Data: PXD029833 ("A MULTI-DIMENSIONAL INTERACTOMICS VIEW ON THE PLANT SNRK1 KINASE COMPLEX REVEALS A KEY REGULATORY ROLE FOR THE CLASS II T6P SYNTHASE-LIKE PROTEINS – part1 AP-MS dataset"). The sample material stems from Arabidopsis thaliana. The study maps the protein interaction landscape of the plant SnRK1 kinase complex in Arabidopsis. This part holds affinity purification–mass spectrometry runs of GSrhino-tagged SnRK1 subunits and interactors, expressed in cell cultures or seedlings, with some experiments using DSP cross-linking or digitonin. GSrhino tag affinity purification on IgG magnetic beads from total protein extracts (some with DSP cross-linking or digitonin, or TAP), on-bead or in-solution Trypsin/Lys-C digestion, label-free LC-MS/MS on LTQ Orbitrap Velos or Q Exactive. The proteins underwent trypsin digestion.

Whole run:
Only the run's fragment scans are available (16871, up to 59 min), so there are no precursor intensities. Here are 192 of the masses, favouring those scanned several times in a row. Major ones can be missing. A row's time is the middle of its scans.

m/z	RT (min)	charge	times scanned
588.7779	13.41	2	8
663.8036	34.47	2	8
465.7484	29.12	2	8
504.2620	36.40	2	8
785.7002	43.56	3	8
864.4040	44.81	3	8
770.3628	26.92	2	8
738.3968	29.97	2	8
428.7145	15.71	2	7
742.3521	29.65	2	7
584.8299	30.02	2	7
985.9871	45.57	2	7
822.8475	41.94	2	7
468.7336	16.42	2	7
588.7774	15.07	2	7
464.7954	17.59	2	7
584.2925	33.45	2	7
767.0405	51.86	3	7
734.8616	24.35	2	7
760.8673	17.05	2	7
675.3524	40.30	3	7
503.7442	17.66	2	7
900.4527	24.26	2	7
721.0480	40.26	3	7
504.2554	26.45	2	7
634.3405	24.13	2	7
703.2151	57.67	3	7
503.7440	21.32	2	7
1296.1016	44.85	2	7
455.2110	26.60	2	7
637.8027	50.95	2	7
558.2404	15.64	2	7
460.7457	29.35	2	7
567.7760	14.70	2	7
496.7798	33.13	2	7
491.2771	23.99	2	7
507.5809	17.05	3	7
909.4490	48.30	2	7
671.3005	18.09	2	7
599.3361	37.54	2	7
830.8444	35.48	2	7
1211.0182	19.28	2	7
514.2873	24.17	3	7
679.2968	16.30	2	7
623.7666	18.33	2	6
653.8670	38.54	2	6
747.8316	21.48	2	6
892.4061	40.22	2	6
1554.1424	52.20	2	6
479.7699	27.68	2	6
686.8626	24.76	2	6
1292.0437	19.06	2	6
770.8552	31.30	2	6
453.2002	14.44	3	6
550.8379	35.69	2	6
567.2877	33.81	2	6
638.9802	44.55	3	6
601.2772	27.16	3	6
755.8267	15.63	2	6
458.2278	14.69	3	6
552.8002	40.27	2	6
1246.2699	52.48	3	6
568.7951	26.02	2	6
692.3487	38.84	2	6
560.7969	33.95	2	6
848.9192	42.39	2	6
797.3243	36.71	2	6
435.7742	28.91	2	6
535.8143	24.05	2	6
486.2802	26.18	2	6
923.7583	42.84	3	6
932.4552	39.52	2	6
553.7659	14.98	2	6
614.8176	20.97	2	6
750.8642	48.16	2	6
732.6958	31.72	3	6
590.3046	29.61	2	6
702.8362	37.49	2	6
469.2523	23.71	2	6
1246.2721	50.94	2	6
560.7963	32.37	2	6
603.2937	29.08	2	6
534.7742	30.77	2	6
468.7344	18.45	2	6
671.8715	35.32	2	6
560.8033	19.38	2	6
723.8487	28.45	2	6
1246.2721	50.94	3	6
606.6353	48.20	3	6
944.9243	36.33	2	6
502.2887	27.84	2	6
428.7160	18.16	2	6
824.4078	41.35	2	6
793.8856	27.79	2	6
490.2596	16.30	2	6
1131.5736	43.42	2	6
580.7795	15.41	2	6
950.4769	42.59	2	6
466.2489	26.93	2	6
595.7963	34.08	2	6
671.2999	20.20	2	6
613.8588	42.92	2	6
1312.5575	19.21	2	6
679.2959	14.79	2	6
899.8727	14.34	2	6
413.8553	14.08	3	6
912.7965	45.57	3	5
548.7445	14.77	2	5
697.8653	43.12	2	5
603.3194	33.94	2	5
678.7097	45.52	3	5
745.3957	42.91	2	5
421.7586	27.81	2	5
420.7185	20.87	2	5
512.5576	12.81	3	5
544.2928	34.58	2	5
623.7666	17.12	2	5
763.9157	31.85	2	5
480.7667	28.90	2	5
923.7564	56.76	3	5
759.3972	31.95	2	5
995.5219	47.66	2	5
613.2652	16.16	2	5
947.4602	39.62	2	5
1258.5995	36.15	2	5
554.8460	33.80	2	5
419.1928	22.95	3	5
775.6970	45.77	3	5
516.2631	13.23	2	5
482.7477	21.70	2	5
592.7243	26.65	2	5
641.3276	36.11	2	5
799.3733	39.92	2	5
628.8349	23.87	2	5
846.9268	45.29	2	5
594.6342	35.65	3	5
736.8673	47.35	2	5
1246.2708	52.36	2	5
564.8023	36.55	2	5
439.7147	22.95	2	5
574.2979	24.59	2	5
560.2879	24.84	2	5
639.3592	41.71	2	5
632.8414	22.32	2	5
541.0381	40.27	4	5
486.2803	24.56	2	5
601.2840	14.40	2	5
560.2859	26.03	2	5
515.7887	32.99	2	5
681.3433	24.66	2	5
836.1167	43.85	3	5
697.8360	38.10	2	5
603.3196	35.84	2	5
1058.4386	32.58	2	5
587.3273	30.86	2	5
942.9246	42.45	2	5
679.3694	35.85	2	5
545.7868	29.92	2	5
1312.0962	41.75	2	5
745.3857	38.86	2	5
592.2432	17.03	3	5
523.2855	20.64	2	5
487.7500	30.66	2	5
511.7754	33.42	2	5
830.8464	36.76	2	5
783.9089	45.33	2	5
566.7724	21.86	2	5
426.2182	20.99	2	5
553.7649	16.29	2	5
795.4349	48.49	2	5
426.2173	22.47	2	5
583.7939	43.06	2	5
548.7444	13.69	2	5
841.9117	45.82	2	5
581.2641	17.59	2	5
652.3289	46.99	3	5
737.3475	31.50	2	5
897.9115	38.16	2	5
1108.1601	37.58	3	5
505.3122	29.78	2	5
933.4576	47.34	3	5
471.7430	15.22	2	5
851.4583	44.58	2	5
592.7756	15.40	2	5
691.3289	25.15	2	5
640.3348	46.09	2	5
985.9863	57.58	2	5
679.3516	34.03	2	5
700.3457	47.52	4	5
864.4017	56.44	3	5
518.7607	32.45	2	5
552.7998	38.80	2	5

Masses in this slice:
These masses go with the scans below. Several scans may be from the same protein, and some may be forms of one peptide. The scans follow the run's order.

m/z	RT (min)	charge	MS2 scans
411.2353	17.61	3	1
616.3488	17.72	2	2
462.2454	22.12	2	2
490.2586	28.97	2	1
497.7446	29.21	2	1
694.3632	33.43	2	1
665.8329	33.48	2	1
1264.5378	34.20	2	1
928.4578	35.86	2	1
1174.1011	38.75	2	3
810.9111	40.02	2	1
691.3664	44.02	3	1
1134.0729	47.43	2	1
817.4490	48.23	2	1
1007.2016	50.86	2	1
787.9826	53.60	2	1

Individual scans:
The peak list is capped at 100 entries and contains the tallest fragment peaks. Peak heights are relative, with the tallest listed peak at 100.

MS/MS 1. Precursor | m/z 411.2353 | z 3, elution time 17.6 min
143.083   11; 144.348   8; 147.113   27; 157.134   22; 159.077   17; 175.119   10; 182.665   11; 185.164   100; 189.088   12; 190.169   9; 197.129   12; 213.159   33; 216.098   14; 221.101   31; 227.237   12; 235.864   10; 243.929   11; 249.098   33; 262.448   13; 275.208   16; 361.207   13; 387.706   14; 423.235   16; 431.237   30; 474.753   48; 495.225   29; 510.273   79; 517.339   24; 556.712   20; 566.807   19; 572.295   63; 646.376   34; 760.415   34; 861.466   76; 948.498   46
Peptide matches:
- VLASTNEELKK, 0.99
From: Kinesin-like protein KIN-5C (KIN5C, P82266)
Fragment annotation: y(1) (147.113), AS internal (159.077), a(2) (185.164), ST internal (189.088), b(2) (213.159), TN internal (216.098), y(2) (275.208), y(7)²⁺ (431.237), y(8)²⁺ (474.753), y(9)²⁺ (510.273), y(4) (517.339), y(5) (646.376), y(6) (760.415), y(7) (861.466), y(8) (948.498)

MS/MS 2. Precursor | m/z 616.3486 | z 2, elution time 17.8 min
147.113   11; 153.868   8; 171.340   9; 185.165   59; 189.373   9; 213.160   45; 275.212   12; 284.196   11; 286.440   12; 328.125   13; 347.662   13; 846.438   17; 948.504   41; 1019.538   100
The same neutral mass as scan 1, at another charge and at about the same time. Shared peaks include scan 1's b(2), y(1), y(2) and y(8).
Peptide matches:
- VLASTNEELKK, 0.90
From: Kinesin-like protein KIN-5C (KIN5C, P82266)
Fragment annotation: y(1) (147.113), a(2) (185.165), b(2) (213.160), y(2) (275.212), b(3) (284.196), y(8) (948.504), y(9) (1019.538)

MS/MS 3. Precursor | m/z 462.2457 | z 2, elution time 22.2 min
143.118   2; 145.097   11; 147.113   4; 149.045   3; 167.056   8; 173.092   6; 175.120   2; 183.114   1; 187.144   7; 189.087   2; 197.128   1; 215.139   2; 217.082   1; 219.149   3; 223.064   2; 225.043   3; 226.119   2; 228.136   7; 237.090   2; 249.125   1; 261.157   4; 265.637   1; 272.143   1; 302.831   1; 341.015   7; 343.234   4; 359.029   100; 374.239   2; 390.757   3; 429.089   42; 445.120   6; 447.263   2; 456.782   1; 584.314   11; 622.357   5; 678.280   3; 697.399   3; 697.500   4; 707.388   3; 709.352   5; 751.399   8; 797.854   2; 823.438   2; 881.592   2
Peptide matches:
- TAETFLNK, 0.90
From: Kinesin-like protein KIN-5C (KIN5C, P82266)
Fragment annotation: a(2) (145.097), y(1) (147.113), b(2) (173.092), y(2) (261.157), y(3) (374.239), y(5) (622.357), y(6) (751.399)

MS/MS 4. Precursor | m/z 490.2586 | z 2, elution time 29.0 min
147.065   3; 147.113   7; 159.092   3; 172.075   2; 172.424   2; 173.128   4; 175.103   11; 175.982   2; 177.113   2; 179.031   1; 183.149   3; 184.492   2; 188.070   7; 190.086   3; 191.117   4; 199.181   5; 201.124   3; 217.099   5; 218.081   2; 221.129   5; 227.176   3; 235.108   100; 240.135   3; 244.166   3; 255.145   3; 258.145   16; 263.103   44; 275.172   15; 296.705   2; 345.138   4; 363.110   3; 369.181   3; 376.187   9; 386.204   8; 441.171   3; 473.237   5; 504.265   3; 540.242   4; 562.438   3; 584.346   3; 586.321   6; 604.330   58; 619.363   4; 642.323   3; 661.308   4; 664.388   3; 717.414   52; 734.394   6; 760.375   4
Peptide matches:
- DFIISEQK, 0.95
From: Kinesin-like protein KIN-5C (KIN5C, P82266)
Fragment annotation: y(1) (147.113), IS-CO internal (173.128), II-CO internal (199.181), IS internal (201.124), II internal (227.176), a(2) (235.108), y(2)-NH3 (258.145), b(2) (263.103), y(2) (275.172), SEQ internal (345.138), b(3) (376.187), y(3)-H2O (386.204), y(4)-H2O (473.237), y(5)-H2O (586.321), y(5) (604.330), y(6) (717.414)

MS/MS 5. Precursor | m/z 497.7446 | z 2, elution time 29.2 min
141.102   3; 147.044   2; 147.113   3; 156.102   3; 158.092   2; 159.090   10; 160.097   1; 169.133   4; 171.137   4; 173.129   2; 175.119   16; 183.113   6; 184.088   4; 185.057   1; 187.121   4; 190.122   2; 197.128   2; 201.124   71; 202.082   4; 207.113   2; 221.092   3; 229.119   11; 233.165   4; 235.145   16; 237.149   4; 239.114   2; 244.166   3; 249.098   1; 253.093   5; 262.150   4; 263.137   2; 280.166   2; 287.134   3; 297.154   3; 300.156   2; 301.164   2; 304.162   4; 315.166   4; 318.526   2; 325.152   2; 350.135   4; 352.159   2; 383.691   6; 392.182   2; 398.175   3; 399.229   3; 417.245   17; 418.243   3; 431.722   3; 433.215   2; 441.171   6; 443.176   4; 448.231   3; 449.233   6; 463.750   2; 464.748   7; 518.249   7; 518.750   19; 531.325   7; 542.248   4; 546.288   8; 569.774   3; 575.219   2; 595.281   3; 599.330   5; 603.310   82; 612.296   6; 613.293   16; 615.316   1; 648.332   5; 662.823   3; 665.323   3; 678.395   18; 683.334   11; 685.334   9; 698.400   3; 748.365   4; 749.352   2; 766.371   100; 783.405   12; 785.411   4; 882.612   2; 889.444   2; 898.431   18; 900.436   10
Peptide matches:
- DLYGEIER, 0.99
From: Kinesin-like protein KIN-5C (KIN5C, P82266) (or a close relative)
Fragment annotation: y(1)-NH3 (158.092), y(1) (175.119), a(2) (201.124), YG internal (221.092), b(2) (229.119), y(2)-NH3 (287.134), GEI internal (300.156), y(2) (304.162), YGE internal (350.135), y(6)²⁺ (383.691), b(3) (392.182), y(3) (417.245), y(7)-NH3²⁺ (431.722), y(4) (546.288), y(5) (603.310), y(6)-H2O (748.365), y(6)-NH3 (749.352), y(6) (766.371)

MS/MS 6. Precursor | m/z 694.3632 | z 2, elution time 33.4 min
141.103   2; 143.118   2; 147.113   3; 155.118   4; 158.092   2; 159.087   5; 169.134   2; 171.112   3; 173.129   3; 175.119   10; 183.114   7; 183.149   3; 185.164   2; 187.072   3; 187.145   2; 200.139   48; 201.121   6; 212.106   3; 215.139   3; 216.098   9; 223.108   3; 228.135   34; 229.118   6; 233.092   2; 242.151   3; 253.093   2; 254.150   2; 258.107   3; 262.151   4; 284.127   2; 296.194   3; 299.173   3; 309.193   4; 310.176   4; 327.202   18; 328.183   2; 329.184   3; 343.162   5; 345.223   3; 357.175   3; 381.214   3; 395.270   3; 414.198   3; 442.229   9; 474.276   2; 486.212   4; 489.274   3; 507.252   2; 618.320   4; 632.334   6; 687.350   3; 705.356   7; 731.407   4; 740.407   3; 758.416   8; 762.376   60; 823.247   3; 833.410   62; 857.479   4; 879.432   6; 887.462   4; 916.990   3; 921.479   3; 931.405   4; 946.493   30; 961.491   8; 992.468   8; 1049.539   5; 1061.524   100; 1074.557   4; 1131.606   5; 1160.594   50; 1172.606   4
Peptide matches:
- NLVDLAGSENISR, 0.99
From: Kinesin-like protein KIN-5C (KIN5C, P82266) (or a close relative)
Fragment annotation: y(1)-NH3 (158.092), y(1) (175.119), a(2) (200.139), AGS internal (216.098), b(2) (228.135), DL internal (229.118), LAG internal (242.151), y(2) (262.151), b(3)-H2O (309.193), b(3)-NH3 (310.176), b(3) (327.202), LAGS internal (329.184), ENI internal (357.175), b(4) (442.229), y(4) (489.274), y(5) (618.320), y(6)-H2O (687.350), y(6) (705.356), y(7) (762.376), y(8) (833.410), y(9) (946.493), y(10) (1061.524), y(11) (1160.594)

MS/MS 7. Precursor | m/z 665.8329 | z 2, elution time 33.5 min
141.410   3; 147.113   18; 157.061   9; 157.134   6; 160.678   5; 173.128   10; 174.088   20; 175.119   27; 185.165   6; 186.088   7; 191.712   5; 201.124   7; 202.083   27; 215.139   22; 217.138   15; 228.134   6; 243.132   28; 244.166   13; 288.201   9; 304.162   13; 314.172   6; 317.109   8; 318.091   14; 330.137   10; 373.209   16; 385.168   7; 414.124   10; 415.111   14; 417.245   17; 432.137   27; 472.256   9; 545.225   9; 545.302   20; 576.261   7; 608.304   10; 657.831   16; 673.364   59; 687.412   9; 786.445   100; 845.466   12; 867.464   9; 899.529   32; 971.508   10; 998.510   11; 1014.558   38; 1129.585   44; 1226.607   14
Peptide matches:
- NSDDIIQQIER, 0.99
From: Kinesin-like protein KIN-5C (KIN5C, P82266)
Fragment annotation: a(2) (174.088), y(1) (175.119), b(2) (202.083), IE-CO internal (215.139), IE internal (243.132), y(2) (304.162), b(3) (317.109), SDD internal (318.091), b(4)-H2O (414.124), b(4)-NH3 (415.111), y(3) (417.245), b(4) (432.137), b(5) (545.225), y(4) (545.302), y(5) (673.364), y(6) (786.445), y(7) (899.529), y(8) (1014.558), y(9) (1129.585)

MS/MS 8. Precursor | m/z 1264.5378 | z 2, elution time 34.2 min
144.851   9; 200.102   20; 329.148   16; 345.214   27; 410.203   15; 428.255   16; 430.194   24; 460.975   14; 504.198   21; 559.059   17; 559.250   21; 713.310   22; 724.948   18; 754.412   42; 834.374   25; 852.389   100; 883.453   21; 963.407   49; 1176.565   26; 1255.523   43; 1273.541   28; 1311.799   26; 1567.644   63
Peptide matches:
- AQETFQQQYMEYEPTGAT(+79.97)PTK, 0.90
From: Kinesin-like protein KIN-5C (KIN5C, P82266)
Fragment annotation: b(2) (200.102), b(3) (329.148), y(3) (345.214), y(4)-H3PO4 (428.255), b(4) (430.194), b(5)-H2O (559.250), y(8)-H3PO4 (754.412), y(8)-H2O (834.374), y(8) (852.389), y(9)-H3PO4 (883.453), y(11) (1273.541), y(13) (1567.644)

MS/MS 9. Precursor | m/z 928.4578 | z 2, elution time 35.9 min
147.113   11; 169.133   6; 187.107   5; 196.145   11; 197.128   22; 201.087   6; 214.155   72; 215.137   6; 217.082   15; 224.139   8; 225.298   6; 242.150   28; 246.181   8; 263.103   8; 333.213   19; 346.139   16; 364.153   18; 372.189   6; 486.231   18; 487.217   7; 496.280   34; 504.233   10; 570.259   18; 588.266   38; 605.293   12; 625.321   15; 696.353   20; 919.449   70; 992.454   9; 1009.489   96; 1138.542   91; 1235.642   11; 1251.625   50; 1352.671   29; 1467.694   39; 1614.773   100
Peptide matches:
- QIFDTLEGQQAEYSVK, 0.99
From: Kinesin-like protein KIN-5C (KIN5C, P82266)
Fragment annotation: y(1) (147.113), SV internal (187.107), AE internal (201.087), a(2) (214.155), DT internal (217.082), b(2)-H2O (224.139), b(2) (242.150), y(2) (246.181), FD internal (263.103), y(3) (333.213), FDT-H2O internal (346.139), FDT internal (364.153), b(3)-NH3 (372.189), b(4)-H2O (486.231), b(4)-NH3 (487.217), y(4) (496.280), b(5)-NH3 (588.266), b(5) (605.293), y(5) (625.321), y(6) (696.353), precursor-H2O²⁺ (919.449), y(9) (1009.489), y(10) (1138.542), y(11) (1251.625), y(12) (1352.671), y(13) (1467.694), y(14) (1614.773)

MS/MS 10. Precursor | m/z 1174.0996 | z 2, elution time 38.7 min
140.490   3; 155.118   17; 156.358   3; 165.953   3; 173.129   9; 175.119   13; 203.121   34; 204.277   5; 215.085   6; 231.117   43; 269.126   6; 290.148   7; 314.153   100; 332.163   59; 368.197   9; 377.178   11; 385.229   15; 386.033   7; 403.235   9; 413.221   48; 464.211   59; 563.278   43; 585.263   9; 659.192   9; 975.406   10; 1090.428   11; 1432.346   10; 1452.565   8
Peptide matches: unknown

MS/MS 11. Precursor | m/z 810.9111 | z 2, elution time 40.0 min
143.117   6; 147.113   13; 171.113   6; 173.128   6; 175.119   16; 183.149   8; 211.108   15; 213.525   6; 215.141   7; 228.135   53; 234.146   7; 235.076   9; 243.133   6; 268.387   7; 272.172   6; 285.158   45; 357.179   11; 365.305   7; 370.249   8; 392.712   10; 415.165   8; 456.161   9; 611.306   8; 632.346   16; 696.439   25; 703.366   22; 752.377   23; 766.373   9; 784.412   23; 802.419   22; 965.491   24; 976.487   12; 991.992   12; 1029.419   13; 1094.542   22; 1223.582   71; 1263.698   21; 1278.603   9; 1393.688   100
Peptide matches:
- VQGIEEYVADQLEK, 0.99
From: T23E23.10 (Q9LRA0)
Fragment annotation: GI-CO internal (143.117), y(1) (147.113), GI internal (171.113), b(2)-NH3 (211.108), IE-CO internal (215.141), b(2) (228.135), IE internal (243.133), b(3) (285.158), DQL internal (357.179), y(7)-H2O²⁺ (392.712), y(6) (703.366), y(13)-H2O²⁺ (752.377), y(7)-H2O (784.412), y(7) (802.419), y(8) (965.491), y(9) (1094.542), y(10) (1223.582), y(12) (1393.688)

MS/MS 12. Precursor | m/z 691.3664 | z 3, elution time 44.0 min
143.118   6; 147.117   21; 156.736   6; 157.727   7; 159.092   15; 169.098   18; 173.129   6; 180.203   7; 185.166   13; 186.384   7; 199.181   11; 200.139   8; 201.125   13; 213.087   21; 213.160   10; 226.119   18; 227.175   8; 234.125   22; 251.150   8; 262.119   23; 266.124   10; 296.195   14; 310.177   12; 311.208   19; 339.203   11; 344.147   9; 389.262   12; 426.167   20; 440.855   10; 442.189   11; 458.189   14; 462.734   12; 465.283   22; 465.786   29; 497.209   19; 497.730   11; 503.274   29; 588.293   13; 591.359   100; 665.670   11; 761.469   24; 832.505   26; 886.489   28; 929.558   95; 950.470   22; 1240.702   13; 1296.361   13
Peptide matches:
- NFNIDDLPDVPAGLPPHLK, 0.90
From: RNA polymerase subunit (Q8LD68)
Fragment annotation: PAG internal (226.119), a(2) (234.125), b(2) (262.119), PAGL internal (339.203), IDD internal (344.147), NIDD internal (458.189), y(9)²⁺ (465.283), y(5) (591.359), y(7) (761.469), y(8) (832.505), y(9) (929.558), y(12) (1240.702)

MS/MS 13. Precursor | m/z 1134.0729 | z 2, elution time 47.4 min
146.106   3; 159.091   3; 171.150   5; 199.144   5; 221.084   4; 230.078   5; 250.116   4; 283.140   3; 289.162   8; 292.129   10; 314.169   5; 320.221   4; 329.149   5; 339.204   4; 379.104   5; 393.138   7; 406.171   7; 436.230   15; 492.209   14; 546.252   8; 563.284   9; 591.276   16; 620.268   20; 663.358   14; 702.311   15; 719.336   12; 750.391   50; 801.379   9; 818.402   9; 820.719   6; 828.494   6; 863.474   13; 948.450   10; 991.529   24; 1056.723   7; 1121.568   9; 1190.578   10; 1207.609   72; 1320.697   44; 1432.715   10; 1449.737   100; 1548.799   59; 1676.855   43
Peptide matches:
- VVDNYQVELSEQISNLFNR, 0.99
From: Kinesin-like protein KIN-5C (KIN5C, P82266)
Fragment annotation: a(2) (171.150), b(2) (199.144), DN internal (230.078), y(2) (289.162), YQ internal (292.129), b(3) (314.169), DNY internal (393.138), NYQ internal (406.171), y(3) (436.230), VDNY internal (492.209), a(5) (563.284), b(5) (591.276), y(5) (663.358), b(6)-NH3 (702.311), b(6) (719.336), y(6) (750.391), b(7)-NH3 (801.379), b(7) (818.402), y(7) (863.474), y(8) (991.529), y(10)-NH3 (1190.578), y(10) (1207.609), y(11) (1320.697), y(12)-NH3 (1432.715), y(12) (1449.737), y(13) (1548.799), y(14) (1676.855)

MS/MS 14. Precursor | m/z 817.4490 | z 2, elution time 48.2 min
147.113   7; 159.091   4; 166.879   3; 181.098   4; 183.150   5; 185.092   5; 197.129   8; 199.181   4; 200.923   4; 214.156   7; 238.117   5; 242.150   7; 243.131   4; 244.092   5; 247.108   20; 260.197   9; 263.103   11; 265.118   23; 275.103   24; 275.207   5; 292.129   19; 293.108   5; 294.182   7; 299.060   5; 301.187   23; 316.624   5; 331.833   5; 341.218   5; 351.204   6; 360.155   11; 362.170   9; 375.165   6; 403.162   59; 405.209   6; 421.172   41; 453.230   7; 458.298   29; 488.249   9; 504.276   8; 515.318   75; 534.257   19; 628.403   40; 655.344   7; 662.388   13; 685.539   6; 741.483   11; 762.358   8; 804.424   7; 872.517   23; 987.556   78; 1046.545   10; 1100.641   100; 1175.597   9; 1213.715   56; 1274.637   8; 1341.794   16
Peptide matches:
- EYQIIDMLIGPTLK, 0.99
From: Small ribosomal subunit protein uS5x (RPS2C, P49688)
Fragment annotation: y(1) (147.113), QI-CO internal (214.156), QI internal (242.150), y(2) (260.197), a(2) (265.118), b(2)-H2O (275.103), YQ internal (292.129), b(2) (293.108), b(3)-H2O (403.162), b(3) (421.172), y(4) (458.298), y(5) (515.318), b(4) (534.257), y(6) (628.403), y(12)-H2O²⁺ (662.388), y(7) (741.483), b(6) (762.358), y(8) (872.517), y(9) (987.556), y(10) (1100.641), y(11) (1213.715), y(12) (1341.794)

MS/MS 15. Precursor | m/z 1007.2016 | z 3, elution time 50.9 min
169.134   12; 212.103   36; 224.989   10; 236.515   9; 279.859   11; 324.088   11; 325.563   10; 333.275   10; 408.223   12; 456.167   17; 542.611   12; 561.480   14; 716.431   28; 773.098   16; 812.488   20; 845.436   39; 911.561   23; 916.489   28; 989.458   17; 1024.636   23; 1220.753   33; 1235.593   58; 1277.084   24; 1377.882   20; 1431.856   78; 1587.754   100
Peptide matches:
- ENDLDVHALFNGYVPNPVLVIIDVQPK via the M+1 peak, 0.30
- ENDLDVHALFN(+0.98)GYVPNPVLVIIDVQPK, 0.25
The 1 Da shift has two readings: isotope or deamidation.
From: 26S proteasome non-ATPase regulatory subunit 7 homolog A (RPN8A, O24412) (or a close relative), if the peptide is right
Fragment annotation, taking the likeliest candidate: PN internal (212.103), VPNP internal (408.223), y(13)²⁺ (716.431), y(7) (812.488), y(8) (911.561), b(9)-H2O (989.458), y(9) (1024.636), y(11) (1220.753), y(13) (1431.856), b(14) (1587.754)

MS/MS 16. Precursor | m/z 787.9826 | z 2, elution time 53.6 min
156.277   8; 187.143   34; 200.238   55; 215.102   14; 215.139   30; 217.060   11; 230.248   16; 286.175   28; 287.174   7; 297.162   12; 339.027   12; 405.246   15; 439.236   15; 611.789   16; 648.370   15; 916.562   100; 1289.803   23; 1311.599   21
Peptide matches:
- TLAFLIPAVELLFK, 0.60
From: DEAD-box ATP-dependent RNA helicase 51 (RH51, Q9LIH9), if the peptide is right
Fragment annotation: a(2) (187.143), b(2) (215.139), b(3) (286.175), y(8) (916.562), y(11) (1289.803)

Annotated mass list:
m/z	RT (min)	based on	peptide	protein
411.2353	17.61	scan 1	VLASTNEELKK	KIN5C
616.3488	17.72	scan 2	VLASTNEELKK	KIN5C
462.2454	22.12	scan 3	TAETFLNK	KIN5C
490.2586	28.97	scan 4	DFIISEQK	KIN5C
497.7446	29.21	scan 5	DLYGEIER	KIN5C (or a close relative)
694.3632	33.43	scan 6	NLVDLAGSENISR	KIN5C (or a close relative)
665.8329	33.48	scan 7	NSDDIIQQIER	KIN5C
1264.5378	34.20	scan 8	AQETFQQQYMEYEPTGAT(+79.97)PTK	KIN5C
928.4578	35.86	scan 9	QIFDTLEGQQAEYSVK	KIN5C
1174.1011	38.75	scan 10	unknown	-
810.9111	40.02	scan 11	VQGIEEYVADQLEK	T23E23.10 (Q9LRA0)
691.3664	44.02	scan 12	NFNIDDLPDVPAGLPPHLK	RNA polymerase subunit (Q8LD68)
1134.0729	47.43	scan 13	VVDNYQVELSEQISNLFNR	KIN5C
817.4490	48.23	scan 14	EYQIIDMLIGPTLK	RPS2C
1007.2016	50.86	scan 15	ENDLDVHALFNGYVPNPVLVIIDVQPK via the M+1 peak (only a guess)	RPN8A (or a close relative), if the peptide is right
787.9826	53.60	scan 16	TLAFLIPAVELLFK (uncertain)	RH51, if the peptide is right

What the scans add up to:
- Scans 1, 2, 3, 4, 5, 6, 7, 8, 9 and 13: 9 peptides of Kinesin-like protein KIN-5C (KIN5C, P82266). These scans cover residues 136-151, 223-230, 262-274, 377-384, 467-477, 486-493, 537-555, 884-894 and 935-955 of its 1009 residues. 2 of the peptides could also come from a close relative.